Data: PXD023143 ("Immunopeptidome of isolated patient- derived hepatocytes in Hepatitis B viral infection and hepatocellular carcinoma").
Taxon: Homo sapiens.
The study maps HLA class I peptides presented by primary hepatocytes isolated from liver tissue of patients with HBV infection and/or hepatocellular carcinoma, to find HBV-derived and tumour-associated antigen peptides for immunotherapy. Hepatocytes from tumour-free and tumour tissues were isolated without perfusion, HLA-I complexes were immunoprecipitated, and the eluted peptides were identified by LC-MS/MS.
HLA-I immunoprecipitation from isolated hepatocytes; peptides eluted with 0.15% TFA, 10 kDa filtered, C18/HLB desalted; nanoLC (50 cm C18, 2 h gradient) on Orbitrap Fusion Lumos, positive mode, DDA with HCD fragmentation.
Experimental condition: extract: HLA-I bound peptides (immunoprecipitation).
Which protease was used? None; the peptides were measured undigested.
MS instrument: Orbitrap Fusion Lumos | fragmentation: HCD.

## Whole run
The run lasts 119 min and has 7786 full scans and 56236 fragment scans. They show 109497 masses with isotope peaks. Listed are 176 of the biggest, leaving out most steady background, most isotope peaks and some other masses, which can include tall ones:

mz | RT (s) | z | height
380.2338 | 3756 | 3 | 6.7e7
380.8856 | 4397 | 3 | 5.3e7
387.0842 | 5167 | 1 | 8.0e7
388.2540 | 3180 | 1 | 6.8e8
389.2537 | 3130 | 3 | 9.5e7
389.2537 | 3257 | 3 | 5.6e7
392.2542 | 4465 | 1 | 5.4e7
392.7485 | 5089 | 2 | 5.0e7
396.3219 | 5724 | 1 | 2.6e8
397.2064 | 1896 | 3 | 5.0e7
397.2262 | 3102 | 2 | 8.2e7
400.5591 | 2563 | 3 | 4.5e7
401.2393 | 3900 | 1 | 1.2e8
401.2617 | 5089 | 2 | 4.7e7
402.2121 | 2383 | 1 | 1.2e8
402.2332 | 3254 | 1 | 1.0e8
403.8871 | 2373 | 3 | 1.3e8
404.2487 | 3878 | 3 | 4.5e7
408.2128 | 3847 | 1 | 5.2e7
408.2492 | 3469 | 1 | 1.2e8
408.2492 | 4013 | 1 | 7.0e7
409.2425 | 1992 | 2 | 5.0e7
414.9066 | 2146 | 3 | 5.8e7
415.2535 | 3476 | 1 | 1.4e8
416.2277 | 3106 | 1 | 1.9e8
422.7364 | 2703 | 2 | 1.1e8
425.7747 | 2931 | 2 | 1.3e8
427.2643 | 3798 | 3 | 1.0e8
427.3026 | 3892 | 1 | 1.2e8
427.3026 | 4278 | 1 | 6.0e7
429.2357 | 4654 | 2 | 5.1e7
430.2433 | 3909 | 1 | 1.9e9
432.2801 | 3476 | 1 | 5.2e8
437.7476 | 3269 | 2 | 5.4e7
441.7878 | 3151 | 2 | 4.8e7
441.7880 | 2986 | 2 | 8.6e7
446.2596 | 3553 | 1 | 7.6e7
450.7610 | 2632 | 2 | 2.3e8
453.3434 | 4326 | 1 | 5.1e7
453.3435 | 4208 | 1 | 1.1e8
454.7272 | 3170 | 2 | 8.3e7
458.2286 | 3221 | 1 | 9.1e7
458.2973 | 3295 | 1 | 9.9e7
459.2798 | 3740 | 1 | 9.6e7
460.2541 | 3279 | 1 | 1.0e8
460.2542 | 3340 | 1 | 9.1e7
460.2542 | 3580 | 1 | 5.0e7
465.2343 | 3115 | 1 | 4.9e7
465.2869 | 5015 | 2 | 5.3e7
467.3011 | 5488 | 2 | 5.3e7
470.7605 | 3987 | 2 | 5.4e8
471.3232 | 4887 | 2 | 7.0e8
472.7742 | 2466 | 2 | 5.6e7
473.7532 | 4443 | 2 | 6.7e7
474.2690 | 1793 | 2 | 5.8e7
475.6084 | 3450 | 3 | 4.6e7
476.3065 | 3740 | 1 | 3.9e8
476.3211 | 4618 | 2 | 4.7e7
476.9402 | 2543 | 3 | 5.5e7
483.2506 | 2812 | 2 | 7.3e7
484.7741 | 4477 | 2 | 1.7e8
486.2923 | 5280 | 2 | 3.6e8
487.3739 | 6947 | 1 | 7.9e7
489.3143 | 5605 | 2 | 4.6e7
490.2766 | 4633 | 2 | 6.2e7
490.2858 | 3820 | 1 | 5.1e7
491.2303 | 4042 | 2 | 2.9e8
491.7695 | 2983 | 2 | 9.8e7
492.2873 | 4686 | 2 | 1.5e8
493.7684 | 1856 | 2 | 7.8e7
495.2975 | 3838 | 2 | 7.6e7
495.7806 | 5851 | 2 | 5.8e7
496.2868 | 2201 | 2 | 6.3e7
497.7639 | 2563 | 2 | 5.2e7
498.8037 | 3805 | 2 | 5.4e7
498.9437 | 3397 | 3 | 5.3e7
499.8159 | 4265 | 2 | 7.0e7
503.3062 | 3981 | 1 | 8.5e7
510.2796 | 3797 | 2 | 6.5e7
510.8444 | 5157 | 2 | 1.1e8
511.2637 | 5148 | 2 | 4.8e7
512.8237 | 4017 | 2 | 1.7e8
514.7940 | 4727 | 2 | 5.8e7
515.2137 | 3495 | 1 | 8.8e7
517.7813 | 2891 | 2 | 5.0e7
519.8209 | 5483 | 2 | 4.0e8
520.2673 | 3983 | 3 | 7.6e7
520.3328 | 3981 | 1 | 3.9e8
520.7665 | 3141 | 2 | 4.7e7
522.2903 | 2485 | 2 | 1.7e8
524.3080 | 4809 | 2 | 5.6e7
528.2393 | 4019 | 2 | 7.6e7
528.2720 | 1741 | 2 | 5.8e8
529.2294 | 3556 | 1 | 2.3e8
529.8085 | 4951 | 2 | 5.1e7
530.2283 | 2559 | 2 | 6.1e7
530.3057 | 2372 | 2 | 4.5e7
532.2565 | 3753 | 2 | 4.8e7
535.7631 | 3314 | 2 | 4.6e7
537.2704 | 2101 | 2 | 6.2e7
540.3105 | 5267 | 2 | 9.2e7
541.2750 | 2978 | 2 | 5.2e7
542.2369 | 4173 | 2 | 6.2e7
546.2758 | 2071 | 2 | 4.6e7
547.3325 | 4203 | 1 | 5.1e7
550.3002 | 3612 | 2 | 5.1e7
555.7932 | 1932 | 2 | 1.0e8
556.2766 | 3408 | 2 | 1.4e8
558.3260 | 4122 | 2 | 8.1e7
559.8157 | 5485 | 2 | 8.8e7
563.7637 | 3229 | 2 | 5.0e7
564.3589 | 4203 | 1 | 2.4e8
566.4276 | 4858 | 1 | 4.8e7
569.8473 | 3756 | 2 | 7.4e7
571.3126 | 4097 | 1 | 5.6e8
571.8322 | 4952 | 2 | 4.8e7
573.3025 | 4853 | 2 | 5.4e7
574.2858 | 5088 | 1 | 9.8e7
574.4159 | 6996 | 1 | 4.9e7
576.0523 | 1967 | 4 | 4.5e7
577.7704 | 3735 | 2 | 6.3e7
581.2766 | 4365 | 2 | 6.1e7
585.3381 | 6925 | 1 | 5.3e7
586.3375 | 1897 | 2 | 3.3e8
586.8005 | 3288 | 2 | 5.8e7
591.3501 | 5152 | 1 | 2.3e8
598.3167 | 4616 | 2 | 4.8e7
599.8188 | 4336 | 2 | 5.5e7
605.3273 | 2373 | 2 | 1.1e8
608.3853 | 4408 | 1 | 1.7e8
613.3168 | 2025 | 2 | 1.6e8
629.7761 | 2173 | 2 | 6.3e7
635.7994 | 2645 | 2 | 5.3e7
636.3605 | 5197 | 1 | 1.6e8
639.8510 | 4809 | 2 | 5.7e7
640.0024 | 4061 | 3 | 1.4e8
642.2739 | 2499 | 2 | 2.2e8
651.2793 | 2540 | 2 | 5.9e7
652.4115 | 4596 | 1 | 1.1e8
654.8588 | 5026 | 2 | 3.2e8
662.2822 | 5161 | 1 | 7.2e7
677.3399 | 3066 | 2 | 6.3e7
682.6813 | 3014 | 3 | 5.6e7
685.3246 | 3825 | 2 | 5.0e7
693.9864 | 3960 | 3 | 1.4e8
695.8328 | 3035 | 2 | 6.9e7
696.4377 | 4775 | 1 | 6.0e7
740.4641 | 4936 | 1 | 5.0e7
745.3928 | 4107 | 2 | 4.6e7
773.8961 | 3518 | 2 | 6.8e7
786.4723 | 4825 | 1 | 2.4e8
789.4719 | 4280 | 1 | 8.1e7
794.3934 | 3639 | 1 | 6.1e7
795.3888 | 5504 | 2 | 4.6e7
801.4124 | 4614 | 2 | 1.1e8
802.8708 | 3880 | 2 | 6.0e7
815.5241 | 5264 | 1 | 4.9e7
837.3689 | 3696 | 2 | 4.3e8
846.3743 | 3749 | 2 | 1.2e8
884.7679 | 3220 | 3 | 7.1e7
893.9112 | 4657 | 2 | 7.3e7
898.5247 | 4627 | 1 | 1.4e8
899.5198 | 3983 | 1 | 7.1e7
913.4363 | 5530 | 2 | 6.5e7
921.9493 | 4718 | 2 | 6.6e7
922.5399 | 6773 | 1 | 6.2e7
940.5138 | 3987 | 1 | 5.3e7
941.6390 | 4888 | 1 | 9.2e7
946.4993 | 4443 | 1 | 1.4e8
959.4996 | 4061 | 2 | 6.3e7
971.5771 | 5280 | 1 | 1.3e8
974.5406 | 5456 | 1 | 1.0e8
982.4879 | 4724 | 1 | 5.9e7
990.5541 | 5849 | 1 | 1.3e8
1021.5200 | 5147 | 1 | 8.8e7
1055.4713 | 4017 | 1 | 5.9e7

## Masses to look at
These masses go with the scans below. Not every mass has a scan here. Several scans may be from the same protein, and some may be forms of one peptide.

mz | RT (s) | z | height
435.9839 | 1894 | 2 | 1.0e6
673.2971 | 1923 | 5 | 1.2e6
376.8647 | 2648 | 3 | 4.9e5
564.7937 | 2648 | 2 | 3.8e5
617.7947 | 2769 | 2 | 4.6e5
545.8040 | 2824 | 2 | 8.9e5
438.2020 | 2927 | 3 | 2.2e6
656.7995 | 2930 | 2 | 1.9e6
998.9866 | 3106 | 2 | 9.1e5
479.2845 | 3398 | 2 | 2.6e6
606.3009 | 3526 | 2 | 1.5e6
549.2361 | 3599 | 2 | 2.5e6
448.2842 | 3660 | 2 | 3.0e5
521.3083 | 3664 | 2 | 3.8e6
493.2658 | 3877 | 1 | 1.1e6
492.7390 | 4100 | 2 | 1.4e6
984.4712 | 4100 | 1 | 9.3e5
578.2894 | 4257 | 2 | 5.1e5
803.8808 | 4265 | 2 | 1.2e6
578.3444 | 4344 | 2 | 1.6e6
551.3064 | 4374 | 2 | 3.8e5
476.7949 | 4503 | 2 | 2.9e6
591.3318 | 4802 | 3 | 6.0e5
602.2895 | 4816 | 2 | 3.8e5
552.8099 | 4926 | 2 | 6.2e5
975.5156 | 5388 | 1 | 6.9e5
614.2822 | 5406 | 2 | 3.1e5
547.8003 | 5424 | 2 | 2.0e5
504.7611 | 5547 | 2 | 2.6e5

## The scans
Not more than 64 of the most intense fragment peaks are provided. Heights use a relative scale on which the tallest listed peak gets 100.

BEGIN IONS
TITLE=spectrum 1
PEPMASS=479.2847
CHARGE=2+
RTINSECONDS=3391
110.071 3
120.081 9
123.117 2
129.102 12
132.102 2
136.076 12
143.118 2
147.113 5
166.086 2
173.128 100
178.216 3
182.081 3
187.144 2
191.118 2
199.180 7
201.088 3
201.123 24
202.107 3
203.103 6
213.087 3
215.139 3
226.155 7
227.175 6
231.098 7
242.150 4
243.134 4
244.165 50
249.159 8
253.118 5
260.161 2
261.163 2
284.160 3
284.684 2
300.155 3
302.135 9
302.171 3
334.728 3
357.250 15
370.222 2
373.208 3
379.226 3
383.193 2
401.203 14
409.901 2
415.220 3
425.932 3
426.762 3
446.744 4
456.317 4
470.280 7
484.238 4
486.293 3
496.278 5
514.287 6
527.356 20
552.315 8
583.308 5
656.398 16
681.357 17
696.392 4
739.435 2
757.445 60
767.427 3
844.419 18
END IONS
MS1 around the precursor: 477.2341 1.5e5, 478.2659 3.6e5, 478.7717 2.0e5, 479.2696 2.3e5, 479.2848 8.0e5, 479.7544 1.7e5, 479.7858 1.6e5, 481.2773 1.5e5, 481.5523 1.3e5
Annotation: y1-H2O 129.102; y1 147.113; a2 173.128; internal-LT-CO 187.144; internal-EA 201.088; b2 201.123; internal-TE-CO 203.103; internal-TE-H2O 213.087; internal-LT 215.139; y2-H2O 226.155; internal-TE 231.098; y2 244.165; b3-H2O 284.160; internal-EAV 300.155; internal-TEA 302.135; b3 302.171; y3 357.250; y7-H2O²⁺ 370.222; y7²⁺ 379.226; internal-TEAV 401.203; internal-LTEA 415.220; y8-H2O²⁺ 426.762; y4 456.317; p-H2O²⁺ 470.280; b5-H2O 484.238; y5 527.356; b6-H2O 583.308; y6 656.398; b7-H2O 696.392; y7-H2O 739.435; y7 757.445
Candidates, best first:
1. SLTEAVLPK (prob. 99%)
Source protein: Protein NipSnap homolog 1 (NIPSNAP1, Q9BPW8)

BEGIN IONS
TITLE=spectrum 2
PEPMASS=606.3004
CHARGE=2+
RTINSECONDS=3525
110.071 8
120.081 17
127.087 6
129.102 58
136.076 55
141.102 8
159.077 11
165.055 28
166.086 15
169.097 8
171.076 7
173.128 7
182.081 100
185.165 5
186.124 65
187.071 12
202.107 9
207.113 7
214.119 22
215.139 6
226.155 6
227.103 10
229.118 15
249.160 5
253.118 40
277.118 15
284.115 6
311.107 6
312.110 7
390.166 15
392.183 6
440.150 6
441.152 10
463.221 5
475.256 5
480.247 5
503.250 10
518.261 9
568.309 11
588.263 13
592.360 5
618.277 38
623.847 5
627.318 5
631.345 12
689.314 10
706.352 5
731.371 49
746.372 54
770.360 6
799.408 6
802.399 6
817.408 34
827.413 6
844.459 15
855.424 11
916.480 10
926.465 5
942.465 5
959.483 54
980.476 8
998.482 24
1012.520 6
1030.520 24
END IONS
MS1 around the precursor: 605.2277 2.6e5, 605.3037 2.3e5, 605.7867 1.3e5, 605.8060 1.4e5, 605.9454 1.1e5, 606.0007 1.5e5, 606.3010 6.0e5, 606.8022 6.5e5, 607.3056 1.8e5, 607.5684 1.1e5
Annotation: imm. Y 136.076; internal-DA-CO 159.077; y1 182.081; a2 186.124; internal-DA 187.071; b2 214.119; internal-KP 226.155; internal-PE 227.103; internal-LD 229.118; y2 253.118; internal-PEY 390.166; internal-YLD 392.183; y4-H2O 463.221; b8²⁺ 480.247; internal-PEYL 503.250; internal-KPEY 518.261; b5 568.309; internal-PEYLD 618.277; internal-PEYLDA 689.314; b6 731.371; b7 844.459; b8-NH3 942.465; b8 959.483; y8-H2O 980.476; y8 998.482; b9 1030.520
Candidates, best first:
1. NVKPEYLDAY (prob. 99%)
Source protein: Protein NipSnap homolog 1 (NIPSNAP1, Q9BPW8)

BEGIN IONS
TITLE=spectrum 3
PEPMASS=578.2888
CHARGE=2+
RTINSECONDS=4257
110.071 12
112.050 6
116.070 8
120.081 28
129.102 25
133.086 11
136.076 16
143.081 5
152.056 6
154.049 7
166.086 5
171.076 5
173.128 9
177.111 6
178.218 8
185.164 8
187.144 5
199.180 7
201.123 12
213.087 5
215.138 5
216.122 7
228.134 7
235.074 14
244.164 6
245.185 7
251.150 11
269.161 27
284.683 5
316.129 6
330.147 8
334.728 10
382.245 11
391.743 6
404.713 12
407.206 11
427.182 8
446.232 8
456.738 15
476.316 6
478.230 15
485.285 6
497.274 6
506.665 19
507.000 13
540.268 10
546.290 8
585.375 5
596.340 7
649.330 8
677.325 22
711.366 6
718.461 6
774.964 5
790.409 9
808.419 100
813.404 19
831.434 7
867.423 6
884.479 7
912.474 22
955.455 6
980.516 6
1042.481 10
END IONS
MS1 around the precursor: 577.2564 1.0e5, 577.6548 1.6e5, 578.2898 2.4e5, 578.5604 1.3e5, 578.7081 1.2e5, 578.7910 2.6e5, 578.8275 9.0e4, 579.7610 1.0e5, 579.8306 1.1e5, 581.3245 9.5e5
Annotation: imm. H 110.071; a2 173.128; b2 201.123; y2-H2O 251.150; y2 269.161; b3-H2O 330.147; y3 382.245; y7²⁺ 404.713; internal-PDVD 427.182; y8-CH4SO²⁺ 446.232; y8²⁺ 478.230; y4 497.274; internal-PDVDL 540.268; p-CH4SO²⁺ 546.290; y5 596.340; internal-PDVDLH 677.325; y6 711.366; y7-H2O 790.409; y7 808.419; y8 955.455; y9 1042.481
Candidates, best first:
1. ISM(ox)PDVDLHL (prob. 99%)
Source protein: Neuroblast differentiation-associated protein AHNAK (AHNAK, Q09666)

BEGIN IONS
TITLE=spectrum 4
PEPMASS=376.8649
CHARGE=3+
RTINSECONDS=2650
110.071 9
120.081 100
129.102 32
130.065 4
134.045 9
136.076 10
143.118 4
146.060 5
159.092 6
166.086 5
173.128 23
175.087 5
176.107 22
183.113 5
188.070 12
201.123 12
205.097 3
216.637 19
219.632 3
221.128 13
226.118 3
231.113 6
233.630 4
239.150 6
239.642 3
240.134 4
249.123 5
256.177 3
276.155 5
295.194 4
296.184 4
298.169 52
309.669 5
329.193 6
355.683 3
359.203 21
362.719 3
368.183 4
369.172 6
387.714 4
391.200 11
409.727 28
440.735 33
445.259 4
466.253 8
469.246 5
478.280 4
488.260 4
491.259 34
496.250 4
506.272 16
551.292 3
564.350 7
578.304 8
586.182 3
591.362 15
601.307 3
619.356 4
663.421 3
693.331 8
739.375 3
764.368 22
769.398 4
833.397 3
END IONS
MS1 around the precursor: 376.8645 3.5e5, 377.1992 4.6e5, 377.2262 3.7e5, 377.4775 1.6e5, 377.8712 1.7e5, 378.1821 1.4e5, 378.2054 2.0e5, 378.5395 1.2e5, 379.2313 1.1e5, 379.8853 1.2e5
Annotation: imm. F 120.081; imm. Y 136.076; internal-TV-CO 173.128; internal-TV-H2O 183.113; internal-TV 201.123; a2 221.128; b2-H2O 231.113; b2 249.123; y4²⁺ 298.169; y5²⁺ 355.683; y6²⁺ 391.200; y7²⁺ 440.735; y8²⁺ 491.259; y4-NH3 578.304; y5-NH3 693.331; y6-NH3 764.368
Candidates, best first:
1. FTVADTRRY (prob. 99%)
Source protein: Dedicator of cytokinesis protein 8 (DOCK8, Q8NF50)

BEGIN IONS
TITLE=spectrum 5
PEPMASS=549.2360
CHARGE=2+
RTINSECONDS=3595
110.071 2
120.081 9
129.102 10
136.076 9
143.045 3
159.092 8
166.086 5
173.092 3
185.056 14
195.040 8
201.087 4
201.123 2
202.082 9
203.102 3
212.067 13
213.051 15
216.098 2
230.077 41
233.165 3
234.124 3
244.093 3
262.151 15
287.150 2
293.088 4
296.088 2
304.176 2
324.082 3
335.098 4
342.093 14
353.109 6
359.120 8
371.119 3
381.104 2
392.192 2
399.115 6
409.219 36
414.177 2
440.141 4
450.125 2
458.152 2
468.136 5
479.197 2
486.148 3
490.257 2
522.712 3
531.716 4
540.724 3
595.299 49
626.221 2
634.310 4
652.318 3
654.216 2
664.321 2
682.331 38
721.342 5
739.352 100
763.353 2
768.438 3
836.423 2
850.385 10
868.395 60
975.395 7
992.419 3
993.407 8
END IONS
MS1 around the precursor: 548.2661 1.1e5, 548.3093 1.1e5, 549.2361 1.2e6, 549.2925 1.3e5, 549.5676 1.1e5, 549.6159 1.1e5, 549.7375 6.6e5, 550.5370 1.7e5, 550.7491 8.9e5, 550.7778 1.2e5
Annotation: imm. F 120.081; imm. W 159.092; a2 202.082; b2-H2O 212.067; b2-NH3 213.051; internal-NE-CO 216.098; b2 230.077; internal-NE 244.093; y2 262.151; internal-FR 304.176; b3-NH3 342.093; b3 359.120; y3-NH3 392.192; b4-NH3 399.115; y3 409.219; b5-NH3 486.148; internal-WFR 490.257; p-NH3²⁺ 540.724; y4 595.299; y5-H2O 664.321; y5 682.331; y6-H2O 721.342; y6 739.352; y7-H2O 850.385; y7 868.395; b8-NH3 975.395; b8 992.419
Candidates, best first:
1. DNEGSWFRS (prob. 99%)
Source protein: Protein NipSnap homolog 1 (NIPSNAP1, Q9BPW8)

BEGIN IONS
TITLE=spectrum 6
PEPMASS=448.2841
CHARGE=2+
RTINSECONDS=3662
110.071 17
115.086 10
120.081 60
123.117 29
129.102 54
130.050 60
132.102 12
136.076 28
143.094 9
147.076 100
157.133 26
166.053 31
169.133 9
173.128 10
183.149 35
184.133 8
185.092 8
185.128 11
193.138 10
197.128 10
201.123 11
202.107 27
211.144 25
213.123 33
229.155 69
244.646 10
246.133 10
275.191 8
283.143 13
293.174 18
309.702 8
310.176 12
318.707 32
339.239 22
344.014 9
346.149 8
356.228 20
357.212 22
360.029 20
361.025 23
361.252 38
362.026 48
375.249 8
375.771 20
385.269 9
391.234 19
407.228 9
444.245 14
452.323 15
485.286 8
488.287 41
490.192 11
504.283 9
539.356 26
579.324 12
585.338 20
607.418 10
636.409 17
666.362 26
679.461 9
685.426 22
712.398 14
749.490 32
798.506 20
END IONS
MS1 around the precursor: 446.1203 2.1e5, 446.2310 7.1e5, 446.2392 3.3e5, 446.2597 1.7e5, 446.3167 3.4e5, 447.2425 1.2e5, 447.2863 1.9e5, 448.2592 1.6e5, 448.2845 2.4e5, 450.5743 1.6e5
Annotation: y1-NH3 130.050; y1 147.076; a2 183.149; b2 211.144; b6-H2O²⁺ 309.702; b6²⁺ 318.707; b3 339.239; y3 357.212; b7²⁺ 375.249; y4 444.245; b4 452.323; b5 539.356; b6 636.409; y6 685.426; b7 749.490; y7 798.506
Candidates, best first:
1. PLKISPLQ (prob. 95%)
Source protein: Protein NipSnap homolog 1 (NIPSNAP1, Q9BPW8)

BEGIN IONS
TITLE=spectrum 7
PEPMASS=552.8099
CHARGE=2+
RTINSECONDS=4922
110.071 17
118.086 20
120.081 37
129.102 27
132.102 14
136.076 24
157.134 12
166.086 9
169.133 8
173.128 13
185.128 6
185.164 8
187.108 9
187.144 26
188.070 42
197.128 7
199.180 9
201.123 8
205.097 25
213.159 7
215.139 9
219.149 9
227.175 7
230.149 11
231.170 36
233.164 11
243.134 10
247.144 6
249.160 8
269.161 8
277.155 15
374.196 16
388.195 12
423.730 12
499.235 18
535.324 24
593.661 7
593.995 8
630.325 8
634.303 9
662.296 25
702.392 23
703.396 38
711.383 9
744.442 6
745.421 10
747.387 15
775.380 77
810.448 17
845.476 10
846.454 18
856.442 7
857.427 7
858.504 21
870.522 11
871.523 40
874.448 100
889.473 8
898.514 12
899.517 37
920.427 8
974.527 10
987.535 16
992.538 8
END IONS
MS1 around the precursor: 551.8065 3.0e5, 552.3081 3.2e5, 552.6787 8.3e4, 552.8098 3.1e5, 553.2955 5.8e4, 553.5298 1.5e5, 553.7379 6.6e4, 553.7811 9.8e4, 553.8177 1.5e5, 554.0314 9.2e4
Annotation: imm. H 110.071; y1 118.086; imm. Y 136.076; y2-H2O 213.159; y2 231.170; b6²⁺ 388.195; b4 499.235; a5 634.303; b5 662.296; b6-CH4SO 711.383; a6 747.387; b6 775.380; b7-CH4SO 810.448; a7 846.454; b7-H2O 856.442; b7 874.448; b8 987.535
Candidates, best first:
1. TM(ox)LHYLVLV (prob. 95%)
Source protein: Synaptojanin-1 (SYNJ1, O43426)

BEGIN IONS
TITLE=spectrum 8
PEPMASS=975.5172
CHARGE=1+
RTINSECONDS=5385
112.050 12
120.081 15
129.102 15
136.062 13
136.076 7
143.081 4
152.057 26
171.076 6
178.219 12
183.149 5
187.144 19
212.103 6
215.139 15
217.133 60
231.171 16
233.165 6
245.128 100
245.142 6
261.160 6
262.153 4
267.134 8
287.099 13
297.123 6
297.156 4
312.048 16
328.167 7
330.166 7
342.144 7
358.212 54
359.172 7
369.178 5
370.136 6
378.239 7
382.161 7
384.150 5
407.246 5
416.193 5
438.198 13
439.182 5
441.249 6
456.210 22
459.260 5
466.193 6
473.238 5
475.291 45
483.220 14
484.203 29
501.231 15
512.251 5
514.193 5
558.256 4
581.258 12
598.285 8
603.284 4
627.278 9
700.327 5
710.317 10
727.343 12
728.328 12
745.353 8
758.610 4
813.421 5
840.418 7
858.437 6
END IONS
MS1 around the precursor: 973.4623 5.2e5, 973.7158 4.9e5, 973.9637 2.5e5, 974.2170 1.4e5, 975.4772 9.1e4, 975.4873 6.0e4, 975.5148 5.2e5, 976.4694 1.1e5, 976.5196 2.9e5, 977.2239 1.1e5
Annotation: imm. F 120.081; a2 187.144; b2 215.139; y2 231.171; internal-DGN 287.099; b3 330.166; internal-PFL 358.212; internal-NPF 359.172; b4-H2O 369.178; y3 378.239; internal-DGNP 384.150; internal-GNPF 416.193; a5 473.238; y4 475.291; b5-H2O 483.220; b5-NH3 484.203; b5 501.231; b6-NH3 581.258; b6 598.285; b7-H2O 727.343; b7-NH3 728.328; b7 745.353; b8 858.437
Candidates, best first:
1. TLDGNPFLV (prob. 99%)
Source protein: Monocyte differentiation antigen CD14 (CD14, P08571)

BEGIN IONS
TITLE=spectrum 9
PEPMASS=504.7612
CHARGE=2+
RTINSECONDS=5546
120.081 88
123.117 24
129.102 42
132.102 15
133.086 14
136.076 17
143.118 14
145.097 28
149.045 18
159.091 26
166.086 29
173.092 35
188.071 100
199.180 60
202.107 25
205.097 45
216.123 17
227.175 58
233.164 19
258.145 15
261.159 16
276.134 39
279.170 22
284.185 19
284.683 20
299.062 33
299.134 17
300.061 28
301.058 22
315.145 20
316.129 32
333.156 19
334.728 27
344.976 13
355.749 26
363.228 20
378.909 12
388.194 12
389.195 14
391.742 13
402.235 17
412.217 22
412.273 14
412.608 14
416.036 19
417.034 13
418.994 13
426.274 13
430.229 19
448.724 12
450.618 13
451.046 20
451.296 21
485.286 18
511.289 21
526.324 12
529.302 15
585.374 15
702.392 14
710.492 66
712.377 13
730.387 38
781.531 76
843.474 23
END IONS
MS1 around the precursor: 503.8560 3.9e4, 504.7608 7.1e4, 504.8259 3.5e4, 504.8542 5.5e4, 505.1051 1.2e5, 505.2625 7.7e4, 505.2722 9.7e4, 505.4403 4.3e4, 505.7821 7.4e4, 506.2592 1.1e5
Annotation: imm. F 120.081; a2 145.097; imm. W 159.091; b2 173.092; y1 205.097; internal-SGI 258.145; b4-H2O 299.134; y2-H2O 315.145; y2-NH3 316.129; y2 333.156; a5 402.235; b5-H2O 412.217; b5 430.229; b6-H2O 511.289; b6 529.302
Candidates, best first:
1. TASGIVFQW (prob. 99%)
Source protein: Secretion-regulating guanine nucleotide exchange factor (SERGEF, Q9UGK8)

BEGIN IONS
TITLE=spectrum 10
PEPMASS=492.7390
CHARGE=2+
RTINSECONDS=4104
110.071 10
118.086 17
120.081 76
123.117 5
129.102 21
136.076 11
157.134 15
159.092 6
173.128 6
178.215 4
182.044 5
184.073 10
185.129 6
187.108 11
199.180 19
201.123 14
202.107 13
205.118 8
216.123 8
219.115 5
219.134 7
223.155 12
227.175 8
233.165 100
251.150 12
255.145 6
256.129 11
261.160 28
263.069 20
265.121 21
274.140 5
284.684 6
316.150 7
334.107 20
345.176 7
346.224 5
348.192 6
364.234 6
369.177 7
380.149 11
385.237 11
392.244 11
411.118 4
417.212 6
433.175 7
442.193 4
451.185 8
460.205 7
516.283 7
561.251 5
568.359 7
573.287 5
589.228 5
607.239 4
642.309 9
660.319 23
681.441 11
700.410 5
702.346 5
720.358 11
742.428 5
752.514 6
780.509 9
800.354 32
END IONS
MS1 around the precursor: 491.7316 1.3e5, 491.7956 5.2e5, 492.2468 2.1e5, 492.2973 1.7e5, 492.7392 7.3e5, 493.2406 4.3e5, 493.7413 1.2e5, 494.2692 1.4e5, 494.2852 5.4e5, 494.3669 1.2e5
Annotation: y1 118.086; imm. F 120.081; y2-CH4SO 201.123; a2 233.165; internal-SSV-H2O 256.129; b2 261.160; y2 265.121; internal-SSV 274.140; y3-CH4SO 316.150; internal-ADM(ox) 334.107; internal-SSVA 345.176; b3 348.192; y3 380.149; b4-H2O 417.212; y4-H2O 433.175; y4 451.185; b5-H2O 516.283; y6-CH4SO 573.287; y7-CH4SO 660.319; b7-H2O 702.346; b7 720.358
Candidates, best first:
1. FLSSVADM(ox)V (prob. 99%)
Source protein: DCC-interacting protein 13-beta (APPL2, Q8NEU8)

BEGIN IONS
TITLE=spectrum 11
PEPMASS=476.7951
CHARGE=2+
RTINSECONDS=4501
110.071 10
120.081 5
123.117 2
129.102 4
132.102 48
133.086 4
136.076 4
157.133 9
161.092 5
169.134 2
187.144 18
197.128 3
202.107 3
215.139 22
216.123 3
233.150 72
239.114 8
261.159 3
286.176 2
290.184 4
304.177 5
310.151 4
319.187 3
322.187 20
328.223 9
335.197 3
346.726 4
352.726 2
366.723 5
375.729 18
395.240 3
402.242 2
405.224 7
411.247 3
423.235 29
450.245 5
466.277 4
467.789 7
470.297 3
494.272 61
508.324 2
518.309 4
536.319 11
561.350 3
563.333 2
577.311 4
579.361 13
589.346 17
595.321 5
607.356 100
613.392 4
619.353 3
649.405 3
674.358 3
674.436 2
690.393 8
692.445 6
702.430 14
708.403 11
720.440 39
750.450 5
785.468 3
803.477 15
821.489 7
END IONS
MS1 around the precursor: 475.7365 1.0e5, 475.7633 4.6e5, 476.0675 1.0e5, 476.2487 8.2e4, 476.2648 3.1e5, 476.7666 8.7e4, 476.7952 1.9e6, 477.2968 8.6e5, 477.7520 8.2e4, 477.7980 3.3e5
Annotation: imm. H 110.071; y1 132.102; a2 157.133; y2-H2O 215.139; y2 233.150; internal-HT 239.114; internal-TAI 286.176; internal-HTA 310.151; b3 322.187; y3-H2O 328.223; y7-H2O²⁺ 375.729; a4 395.240; b8-H2O²⁺ 402.242; b4-H2O 405.224; b8²⁺ 411.247; b4 423.235; a5 466.277; p-H2O²⁺ 467.789; b5 494.272; a6 579.361; b6-H2O 589.346; b6 607.356; y6-H2O 613.392; a7 692.445; b7-H2O 702.430; b7 720.440; y7-H2O 750.450; b8-H2O 803.477; b8 821.489
Candidates, best first:
1. AIHTAILTL (prob. 99%)
Source protein: Proteasome subunit alpha type-2 (PSMA2, P25787)

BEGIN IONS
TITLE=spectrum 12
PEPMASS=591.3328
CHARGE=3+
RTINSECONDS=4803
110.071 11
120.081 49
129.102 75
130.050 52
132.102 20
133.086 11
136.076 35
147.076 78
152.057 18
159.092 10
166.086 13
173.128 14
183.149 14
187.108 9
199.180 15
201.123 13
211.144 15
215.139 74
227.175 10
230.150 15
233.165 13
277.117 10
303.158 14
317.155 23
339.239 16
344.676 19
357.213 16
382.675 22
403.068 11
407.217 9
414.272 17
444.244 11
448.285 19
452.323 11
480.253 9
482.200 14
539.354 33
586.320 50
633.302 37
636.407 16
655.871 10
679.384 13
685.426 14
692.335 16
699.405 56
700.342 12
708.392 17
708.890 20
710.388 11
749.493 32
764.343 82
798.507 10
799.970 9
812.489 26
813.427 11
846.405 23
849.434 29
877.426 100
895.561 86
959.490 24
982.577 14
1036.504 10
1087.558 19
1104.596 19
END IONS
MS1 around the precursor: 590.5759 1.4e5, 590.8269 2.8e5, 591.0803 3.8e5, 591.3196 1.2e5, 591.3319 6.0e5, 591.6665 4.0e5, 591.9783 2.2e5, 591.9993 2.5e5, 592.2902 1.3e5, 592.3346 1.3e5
Compared with scan 6, the neutral mass is about 876.42 Da heavier. Recurring here: scan 6's y1, y3, y4, y6 and y7. Shifted by that mass: that scan's b2 to 1087.558 (b9 here).
Annotation: y1-NH3 130.050; y1 147.076; b5²⁺ 317.155; internal-PLK 339.239; y3 357.213; b6²⁺ 382.675; y4 444.244; y8²⁺ 448.285; internal-IPLK 452.323; internal-PLKIS 539.354; b5 633.302; internal-PLKISP 636.407; b11-H2O²⁺ 655.871; y6 685.426; b6-CH4SO 700.342; b12²⁺ 708.392; b12²⁺ M+1 708.890; b6 764.343; y7 798.507; b7-CH4SO 813.427; a7 849.434; b7 877.426; y8 895.561; b9 1087.558
Candidates, best first:
1. M(ox)ESRIMIPLKISPLQ (prob. 98%)
Source protein: Protein NipSnap homolog 1 (NIPSNAP1, Q9BPW8)

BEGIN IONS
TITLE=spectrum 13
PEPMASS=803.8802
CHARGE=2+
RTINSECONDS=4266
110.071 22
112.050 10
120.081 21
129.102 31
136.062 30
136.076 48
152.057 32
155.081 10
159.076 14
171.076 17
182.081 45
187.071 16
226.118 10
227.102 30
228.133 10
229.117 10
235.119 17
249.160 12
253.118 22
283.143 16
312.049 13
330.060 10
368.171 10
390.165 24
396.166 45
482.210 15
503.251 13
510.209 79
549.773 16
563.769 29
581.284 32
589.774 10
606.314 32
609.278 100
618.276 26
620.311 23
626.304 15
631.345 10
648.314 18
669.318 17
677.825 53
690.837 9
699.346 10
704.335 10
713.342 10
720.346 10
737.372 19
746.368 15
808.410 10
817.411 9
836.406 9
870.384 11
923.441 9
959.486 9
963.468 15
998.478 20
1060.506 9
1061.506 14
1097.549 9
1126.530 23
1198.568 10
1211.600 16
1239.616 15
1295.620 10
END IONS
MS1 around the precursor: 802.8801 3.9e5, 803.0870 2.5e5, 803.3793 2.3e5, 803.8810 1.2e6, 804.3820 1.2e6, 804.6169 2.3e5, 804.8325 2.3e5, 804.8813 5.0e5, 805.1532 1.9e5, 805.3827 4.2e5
Relative to scan 2, this peptide measures about 395.16 Da heavier. Shared peaks include that scan's y1, y2 and y8. Moved by the same mass, divided by the ion's charge: scan 2's b2 to 609.278 (b5 here), b5 to 963.468 (b8 here), b6 to 1126.530 (b9 here), b7 to 1239.616 (b10 here), b8²⁺ to 677.825 (b11²⁺ here).
Annotation: imm. H 110.071; imm. F 120.081; imm. Y 136.076; internal-DA-CO 159.076; y1 182.081; internal-DA 187.071; internal-PE 227.102; internal-LD 229.117; y2 253.118; a3 368.171; internal-PEY 390.165; b3 396.166; internal-PEYL 503.251; b4 510.209; b9²⁺ 563.769; a5 581.284; b5 609.278; internal-PEYLD 618.276; b10²⁺ 620.311; b11²⁺ 677.825; b12-H2O²⁺ 704.335; b12²⁺ 713.342; b6-NH3 720.346; b6 737.372; y7 870.384; b8 963.468; y8 998.478; y9 1097.549; b9 1126.530; y10 1211.600; b10 1239.616
Candidates, best first:
1. (pyro)-QFHNVKPEYLDAY (prob. 99%)
Source protein: Protein NipSnap homolog 1 (NIPSNAP1, Q9BPW8)

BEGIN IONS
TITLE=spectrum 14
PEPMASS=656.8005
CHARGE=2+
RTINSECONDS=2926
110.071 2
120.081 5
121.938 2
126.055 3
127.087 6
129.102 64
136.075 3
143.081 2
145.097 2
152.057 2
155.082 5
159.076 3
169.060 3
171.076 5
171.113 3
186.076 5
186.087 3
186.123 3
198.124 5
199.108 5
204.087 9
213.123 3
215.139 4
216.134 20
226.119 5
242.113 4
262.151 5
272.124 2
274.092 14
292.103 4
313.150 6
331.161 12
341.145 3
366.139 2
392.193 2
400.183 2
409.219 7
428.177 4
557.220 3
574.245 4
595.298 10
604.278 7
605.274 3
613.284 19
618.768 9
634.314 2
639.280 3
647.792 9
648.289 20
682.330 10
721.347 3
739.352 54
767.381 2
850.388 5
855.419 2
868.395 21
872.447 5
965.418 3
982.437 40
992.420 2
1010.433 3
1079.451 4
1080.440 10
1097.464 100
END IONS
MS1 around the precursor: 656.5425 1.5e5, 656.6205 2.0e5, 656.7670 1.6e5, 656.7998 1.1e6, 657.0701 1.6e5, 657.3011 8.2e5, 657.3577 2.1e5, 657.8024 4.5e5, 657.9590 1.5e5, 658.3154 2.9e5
Relative to scan 5, this peptide measures about 215.13 Da heavier. The peaks in common include that scan's y2, y3, y4, y5, y6 and y7. Moved by the same mass: that scan's b3 to 574.245 (b5 here).
Annotation: imm. F 120.081; b2-H2O 198.124; b2-NH3 199.108; b2 216.134; y2 262.151; b3-H2O 313.150; b3 331.161; y3-NH3 392.193; y3 409.219; b4-NH3 428.177; b5-NH3 557.220; b5 574.245; y4 595.298; b10²⁺ 604.278; y10²⁺ 613.284; p-H2O²⁺ 647.792; p-NH3²⁺ 648.289; y5 682.330; y6-H2O 721.347; y6 739.352; y7-H2O 850.388; y7 868.395; y8-NH3 965.418; y8 982.437; y9-H2O 1079.451; y9-NH3 1080.440; y9 1097.464
Candidates, best first:
1. SKDNEGSWFRS (prob. 99%)
Source protein: Protein NipSnap homolog 1 (NIPSNAP1, Q9BPW8)

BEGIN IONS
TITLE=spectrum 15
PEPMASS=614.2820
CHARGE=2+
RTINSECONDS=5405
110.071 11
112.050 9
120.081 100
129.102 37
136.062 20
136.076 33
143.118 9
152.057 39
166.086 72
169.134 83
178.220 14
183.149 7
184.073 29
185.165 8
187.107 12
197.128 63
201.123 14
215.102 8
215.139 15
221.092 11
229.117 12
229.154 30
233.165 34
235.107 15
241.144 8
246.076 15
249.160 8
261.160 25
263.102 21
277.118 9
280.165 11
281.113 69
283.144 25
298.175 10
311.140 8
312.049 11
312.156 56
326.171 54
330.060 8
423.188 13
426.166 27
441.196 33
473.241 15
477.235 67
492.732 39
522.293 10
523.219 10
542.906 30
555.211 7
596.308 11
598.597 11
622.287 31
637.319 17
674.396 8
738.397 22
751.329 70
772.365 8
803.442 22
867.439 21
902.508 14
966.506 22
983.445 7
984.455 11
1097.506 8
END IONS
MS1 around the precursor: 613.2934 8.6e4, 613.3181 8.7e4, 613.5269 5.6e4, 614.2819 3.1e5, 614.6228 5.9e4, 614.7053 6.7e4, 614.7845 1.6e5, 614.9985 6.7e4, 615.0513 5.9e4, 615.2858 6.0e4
Annotation: imm. F 120.081; imm. Y 136.076; y1 166.086; y2-H2O 263.102; y2 281.113; a2 283.144; b2 311.140; internal-DPV 312.156; internal-PVE 326.171; b3 426.166; internal-DPVE 441.196; y4 477.235; internal-PVEPV 522.293; b4 523.219; b5 622.287; internal-PVEPVD 637.319; b6 751.329
Candidates, best first:
1. FYDPVEPVDF (prob. 99%)
Source protein: Dedicator of cytokinesis protein 8 (DOCK8, Q8NF50)

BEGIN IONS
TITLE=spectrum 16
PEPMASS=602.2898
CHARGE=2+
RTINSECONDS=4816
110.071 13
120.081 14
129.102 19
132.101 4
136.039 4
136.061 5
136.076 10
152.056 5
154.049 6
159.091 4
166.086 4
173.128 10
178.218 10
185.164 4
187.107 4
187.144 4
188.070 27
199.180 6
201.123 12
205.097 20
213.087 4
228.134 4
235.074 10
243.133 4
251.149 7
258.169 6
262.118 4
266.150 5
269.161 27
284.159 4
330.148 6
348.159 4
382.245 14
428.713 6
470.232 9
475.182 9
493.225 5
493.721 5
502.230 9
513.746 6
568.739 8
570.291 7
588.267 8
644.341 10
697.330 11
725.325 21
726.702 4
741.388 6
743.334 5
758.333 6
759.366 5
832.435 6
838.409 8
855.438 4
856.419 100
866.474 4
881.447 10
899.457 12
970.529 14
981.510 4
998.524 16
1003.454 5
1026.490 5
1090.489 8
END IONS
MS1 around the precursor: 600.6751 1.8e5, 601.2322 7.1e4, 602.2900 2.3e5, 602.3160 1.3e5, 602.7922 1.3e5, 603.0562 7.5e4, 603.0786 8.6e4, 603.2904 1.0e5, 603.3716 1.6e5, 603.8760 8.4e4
Annotation: imm. H 110.071; imm. F 120.081; y1 132.101; a2 173.128; b2 201.123; internal-PD 213.087; internal-SM(ox) 235.074; y2-H2O 251.149; y2 269.161; b3-CH4SO 284.159; b3-H2O 330.148; b3 348.159; y3 382.245; y7²⁺ 428.713; y8-CH4SO²⁺ 470.232; internal-PDFD 475.182; y8-H2O²⁺ 493.225; y8²⁺ 502.230; p-CH4SO²⁺ 570.291; internal-PDFDL 588.267; y5 644.341; internal-PDFDLH 725.325; b7-CH4SO 758.333; y6 759.366; y7-H2O 838.409; y7 856.419; y8 1003.454; y9-CH4SO 1026.490; y9 1090.489
Candidates, best first:
1. ISM(ox)PDFDLHL (prob. 99%)
Source protein: Neuroblast differentiation-associated protein AHNAK (AHNAK, Q09666)

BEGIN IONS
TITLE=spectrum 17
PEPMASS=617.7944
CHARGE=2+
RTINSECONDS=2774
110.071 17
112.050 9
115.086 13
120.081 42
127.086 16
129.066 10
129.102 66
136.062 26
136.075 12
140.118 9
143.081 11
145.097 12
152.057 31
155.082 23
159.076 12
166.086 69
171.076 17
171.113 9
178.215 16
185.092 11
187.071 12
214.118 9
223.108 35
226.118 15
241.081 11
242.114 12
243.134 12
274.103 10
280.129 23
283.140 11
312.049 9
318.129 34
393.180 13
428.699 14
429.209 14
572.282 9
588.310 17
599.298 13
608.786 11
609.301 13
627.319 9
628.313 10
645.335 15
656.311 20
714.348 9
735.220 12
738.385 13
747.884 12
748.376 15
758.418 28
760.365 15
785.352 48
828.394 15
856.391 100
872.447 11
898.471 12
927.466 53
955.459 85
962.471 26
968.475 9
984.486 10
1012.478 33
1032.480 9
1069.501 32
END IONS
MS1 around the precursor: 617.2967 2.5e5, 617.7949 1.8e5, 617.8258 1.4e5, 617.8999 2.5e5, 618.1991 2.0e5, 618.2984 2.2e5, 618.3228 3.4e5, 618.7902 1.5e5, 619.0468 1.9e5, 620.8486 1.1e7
Annotation: imm. F 120.081; y1 166.086; internal-VGG 214.118; y2 223.108; y3 280.129; b6²⁺ 393.180; b7²⁺ 428.699; p-H2O²⁺ 608.786; a5 628.313; b5 656.311; b6 785.352; a7 828.394; b7 856.391; a8 927.466; b8 955.459; a9 984.486; b9 1012.478; b10 1069.501
Candidates, best first:
1. RQENQEAVGGF (prob. 99%)
Source protein: Protein NipSnap homolog 1 (NIPSNAP1, Q9BPW8)

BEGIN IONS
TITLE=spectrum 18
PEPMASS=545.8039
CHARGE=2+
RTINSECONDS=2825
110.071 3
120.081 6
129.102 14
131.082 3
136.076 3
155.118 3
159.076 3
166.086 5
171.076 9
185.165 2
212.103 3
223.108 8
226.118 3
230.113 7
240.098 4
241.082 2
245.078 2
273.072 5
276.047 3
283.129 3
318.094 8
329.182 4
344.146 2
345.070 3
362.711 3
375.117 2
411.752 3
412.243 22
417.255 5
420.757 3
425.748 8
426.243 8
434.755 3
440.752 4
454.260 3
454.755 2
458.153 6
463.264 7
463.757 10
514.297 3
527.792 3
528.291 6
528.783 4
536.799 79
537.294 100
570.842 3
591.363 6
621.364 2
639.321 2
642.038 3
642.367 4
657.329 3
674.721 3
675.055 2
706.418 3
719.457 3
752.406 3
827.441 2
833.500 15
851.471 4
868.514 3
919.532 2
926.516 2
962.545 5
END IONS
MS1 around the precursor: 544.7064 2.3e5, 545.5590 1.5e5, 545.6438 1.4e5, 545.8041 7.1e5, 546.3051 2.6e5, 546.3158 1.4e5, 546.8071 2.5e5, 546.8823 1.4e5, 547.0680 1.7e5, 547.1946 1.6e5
Annotation: imm. F 120.081; y1 166.086; y2 223.108; a2 230.113; b2-H2O 240.098; b2-NH3 241.082; y7²⁺ 417.255; b7-H2O²⁺ 425.748; b7-NH3²⁺ 426.243; b7²⁺ 434.755; b8-H2O²⁺ 454.260; b8-NH3²⁺ 454.755; b8²⁺ 463.264; internal-ENKR 528.291; p-H2O²⁺ 536.799; p-NH3²⁺ 537.294; y5 591.363; b5-NH3 639.321; y6 719.457; b6-NH3 752.406; y7 833.500; b7-NH3 851.471; y8 962.545
Candidates, best first:
1. QENKRLVGF (prob. 99%)
Source protein: DCC-interacting protein 13-beta (APPL2, Q8NEU8)

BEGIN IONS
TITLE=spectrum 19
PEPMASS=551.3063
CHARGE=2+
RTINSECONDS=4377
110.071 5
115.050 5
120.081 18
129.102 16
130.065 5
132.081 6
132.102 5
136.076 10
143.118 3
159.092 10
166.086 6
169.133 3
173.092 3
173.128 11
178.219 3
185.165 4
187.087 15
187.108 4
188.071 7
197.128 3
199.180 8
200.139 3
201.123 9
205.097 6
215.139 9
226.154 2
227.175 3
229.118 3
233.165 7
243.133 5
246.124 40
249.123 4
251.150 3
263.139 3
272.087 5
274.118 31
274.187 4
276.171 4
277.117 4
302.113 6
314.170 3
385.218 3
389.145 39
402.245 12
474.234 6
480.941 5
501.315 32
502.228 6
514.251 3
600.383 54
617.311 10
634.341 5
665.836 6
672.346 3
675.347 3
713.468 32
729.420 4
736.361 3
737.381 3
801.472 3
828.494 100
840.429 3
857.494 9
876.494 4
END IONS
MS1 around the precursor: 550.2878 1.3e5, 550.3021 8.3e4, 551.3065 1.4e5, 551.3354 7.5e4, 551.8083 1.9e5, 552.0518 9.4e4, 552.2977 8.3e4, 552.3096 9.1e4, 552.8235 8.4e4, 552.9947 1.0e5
Annotation: imm. W 159.092; internal-DI-CO 201.123; internal-DI 229.118; a2 246.124; b2 274.118; y2 274.187; internal-WD 302.113; y3-NH3 385.218; b3 389.145; y3 402.245; a4 474.234; y4 501.315; b4 502.228; y5 600.383; y6 713.468; y7 828.494
Candidates, best first:
1. SWDIVVQRV (prob. 99%)
Source protein: Eukaryotic translation initiation factor 3 subunit D (EIF3D, O15371)

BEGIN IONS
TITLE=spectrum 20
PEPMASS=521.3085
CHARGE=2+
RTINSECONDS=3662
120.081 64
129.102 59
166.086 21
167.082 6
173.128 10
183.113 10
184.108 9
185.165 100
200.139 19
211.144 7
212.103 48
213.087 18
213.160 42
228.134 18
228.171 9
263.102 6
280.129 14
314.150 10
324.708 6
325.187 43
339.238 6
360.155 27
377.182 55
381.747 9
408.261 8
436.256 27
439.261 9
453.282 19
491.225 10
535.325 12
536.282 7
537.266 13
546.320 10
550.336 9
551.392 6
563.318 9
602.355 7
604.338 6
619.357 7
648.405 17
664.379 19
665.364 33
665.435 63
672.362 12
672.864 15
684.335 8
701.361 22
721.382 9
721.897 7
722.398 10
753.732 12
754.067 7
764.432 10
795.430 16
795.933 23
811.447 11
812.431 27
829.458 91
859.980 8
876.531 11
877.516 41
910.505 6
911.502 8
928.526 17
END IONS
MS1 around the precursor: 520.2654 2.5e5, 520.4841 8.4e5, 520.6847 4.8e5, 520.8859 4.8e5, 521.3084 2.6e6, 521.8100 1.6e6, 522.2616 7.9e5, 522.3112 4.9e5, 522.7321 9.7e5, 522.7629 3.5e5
Annotation: imm. F 120.081; y1 166.086; internal-NP-CO 184.108; a2 185.165; internal-LN-CO 200.139; b4-NH3²⁺ 211.144; internal-NP 212.103; b2 213.160; internal-LN 228.134; internal-VK 228.171; y2-NH3 263.102; y2 280.129; b6-NH3²⁺ 324.708; internal-PLN 325.187; internal-KPL 339.238; y3-NH3 360.155; y3 377.182; b7²⁺ 381.747; internal-KPLN 453.282; y4 491.225; internal-PLNPN 536.282; b5 551.392; b6-NH3 648.405; b6 665.435; y6-NH3 684.335; y6 701.361; y7-NH3 812.431; y7 829.458; b8 876.531; y8-NH3 911.502; y8 928.526
Candidates, best first:
1. IVKPLNPNF (prob. 99%)
Source protein: N-acetylneuraminate-9-phosphate synthase (NANS, Q9NR45)

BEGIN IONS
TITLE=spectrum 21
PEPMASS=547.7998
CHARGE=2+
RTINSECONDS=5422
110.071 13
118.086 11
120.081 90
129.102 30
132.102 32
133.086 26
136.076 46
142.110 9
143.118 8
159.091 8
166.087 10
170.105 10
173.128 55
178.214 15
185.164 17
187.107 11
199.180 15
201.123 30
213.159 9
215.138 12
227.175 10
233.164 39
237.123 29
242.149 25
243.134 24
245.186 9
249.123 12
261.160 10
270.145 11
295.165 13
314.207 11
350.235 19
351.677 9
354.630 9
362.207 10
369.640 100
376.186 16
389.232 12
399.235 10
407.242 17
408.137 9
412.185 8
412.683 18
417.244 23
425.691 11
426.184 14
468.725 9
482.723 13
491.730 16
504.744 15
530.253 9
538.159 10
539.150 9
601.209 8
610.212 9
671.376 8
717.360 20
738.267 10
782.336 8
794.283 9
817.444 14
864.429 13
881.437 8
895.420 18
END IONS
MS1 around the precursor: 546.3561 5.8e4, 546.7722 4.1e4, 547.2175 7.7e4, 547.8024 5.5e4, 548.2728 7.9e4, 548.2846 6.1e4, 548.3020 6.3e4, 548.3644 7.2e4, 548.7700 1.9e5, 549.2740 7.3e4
Annotation: y1 118.086; imm. F 120.081; a2 173.128; b2 201.123; y2-H2O 213.159; b3 314.207; b6 717.360; b7 864.429
Candidates, best first:
1. SLLQQM(ox)FIV (prob. 75%)
Source protein: DCC-interacting protein 13-beta (APPL2, Q8NEU8), if the peptide is right

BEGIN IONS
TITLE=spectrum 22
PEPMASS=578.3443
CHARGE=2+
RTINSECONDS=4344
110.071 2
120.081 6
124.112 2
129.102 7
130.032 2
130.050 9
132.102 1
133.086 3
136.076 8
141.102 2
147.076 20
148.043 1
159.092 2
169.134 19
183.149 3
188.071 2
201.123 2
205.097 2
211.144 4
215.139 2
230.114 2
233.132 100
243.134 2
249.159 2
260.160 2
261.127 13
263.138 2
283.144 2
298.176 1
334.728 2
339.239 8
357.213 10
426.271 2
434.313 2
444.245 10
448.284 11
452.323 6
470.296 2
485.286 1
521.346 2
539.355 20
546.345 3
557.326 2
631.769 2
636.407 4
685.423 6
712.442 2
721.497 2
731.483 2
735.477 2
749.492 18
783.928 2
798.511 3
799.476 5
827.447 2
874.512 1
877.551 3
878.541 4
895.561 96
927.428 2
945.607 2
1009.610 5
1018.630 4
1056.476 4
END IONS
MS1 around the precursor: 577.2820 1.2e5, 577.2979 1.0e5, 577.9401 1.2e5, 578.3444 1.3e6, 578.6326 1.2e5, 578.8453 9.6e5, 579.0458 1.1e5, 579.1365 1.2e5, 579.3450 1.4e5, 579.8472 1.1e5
Compared with scan 12, the neutral mass is about 616.30 Da lighter. Recurring here: that scan's y1, y3, y4, y6, y7, y8 and y8²⁺. Shifted by that mass: scan 12's b7 to 261.127 (b2 here).
Annotation: y1-NH3 130.050; y1 147.076; internal-IP-CO 183.149; internal-IS 201.123; internal-IP 211.144; a2 233.132; y2-NH3 243.134; y2 260.160; b2 261.127; internal-ISP 298.176; internal-PLK 339.239; y3 357.213; internal-KISP 426.271; y4 444.245; y8²⁺ 448.284; internal-IPLK 452.323; internal-PLKIS 539.355; p-CH4SO²⁺ 546.345; y5 557.326; internal-PLKISP 636.407; y6 685.423; b6 712.442; b7-CH4SO 735.477; y7 798.511; b7 799.476; y8-H2O 877.551; y8-NH3 878.541; y8 895.561; b9-CH4SO 945.607; b9 1009.610
Candidates, best first:
1. M(ox)IPLKISPLQ (prob. 99%)
Source protein: Protein NipSnap homolog 1 (NIPSNAP1, Q9BPW8)

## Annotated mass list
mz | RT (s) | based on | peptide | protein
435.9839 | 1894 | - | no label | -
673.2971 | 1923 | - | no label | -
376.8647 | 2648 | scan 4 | FTVADTRRY | DOCK8
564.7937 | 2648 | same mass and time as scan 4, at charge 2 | FTVADTRRY | DOCK8
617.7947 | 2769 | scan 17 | RQENQEAVGGF | NIPSNAP1
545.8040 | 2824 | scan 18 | QENKRLVGF | APPL2
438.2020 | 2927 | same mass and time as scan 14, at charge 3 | SKDNEGSWFRS | NIPSNAP1
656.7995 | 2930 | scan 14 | SKDNEGSWFRS | NIPSNAP1
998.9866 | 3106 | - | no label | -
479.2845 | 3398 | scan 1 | SLTEAVLPK | NIPSNAP1
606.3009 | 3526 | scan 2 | NVKPEYLDAY | NIPSNAP1
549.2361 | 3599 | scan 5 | DNEGSWFRS | NIPSNAP1
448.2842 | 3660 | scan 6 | PLKISPLQ | NIPSNAP1
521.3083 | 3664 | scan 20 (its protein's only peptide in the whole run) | IVKPLNPNF | NANS (rests on one peptide)
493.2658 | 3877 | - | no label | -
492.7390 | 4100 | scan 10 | FLSSVADM(ox)V | APPL2
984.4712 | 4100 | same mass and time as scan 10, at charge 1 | FLSSVADM(ox)V | APPL2
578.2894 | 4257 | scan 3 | ISM(ox)PDVDLHL | AHNAK
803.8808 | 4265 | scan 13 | (pyro)-QFHNVKPEYLDAY | NIPSNAP1
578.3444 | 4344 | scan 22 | M(ox)IPLKISPLQ | NIPSNAP1
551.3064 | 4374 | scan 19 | SWDIVVQRV | EIF3D
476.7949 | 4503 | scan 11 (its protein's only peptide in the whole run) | AIHTAILTL | PSMA2 (rests on one peptide)
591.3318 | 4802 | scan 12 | M(ox)ESRIMIPLKISPLQ | NIPSNAP1
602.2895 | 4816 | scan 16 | ISM(ox)PDFDLHL | AHNAK
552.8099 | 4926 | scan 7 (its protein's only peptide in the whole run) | TM(ox)LHYLVLV | SYNJ1 (rests on one peptide)
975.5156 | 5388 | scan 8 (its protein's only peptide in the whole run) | TLDGNPFLV | CD14 (rests on one peptide)
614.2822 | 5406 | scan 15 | FYDPVEPVDF | DOCK8
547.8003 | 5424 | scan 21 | SLLQQM(ox)FIV (uncertain) | APPL2, if the peptide is right
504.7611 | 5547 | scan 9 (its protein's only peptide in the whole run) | TASGIVFQW | SERGEF (rests on one peptide)

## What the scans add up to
- Scans 1, 2, 5, 6, 12, 13, 14, 17 and 22: 9 peptides of Protein NipSnap homolog 1 (NIPSNAP1, Q9BPW8). These scans cover residues 36-46, 75-87, 89-97, 211-221 and 270-284 of its 284 residues.
- Scans 3 and 16: 2 peptides of Neuroblast differentiation-associated protein AHNAK (AHNAK, Q09666). These scans cover residues 818-827 and 2579-2588 of its 5890 residues.
- Scans 4 and 15: 2 peptides of Dedicator of cytokinesis protein 8 (DOCK8, Q8NF50). These scans cover residues 55-64 and 1232-1240 of its 2099 residues.
- Scans 10 and 18: 2 peptides of DCC-interacting protein 13-beta (APPL2, Q8NEU8). These scans cover residues 225-233 and 570-578 of its 664 residues. Scan 21 may belong here too.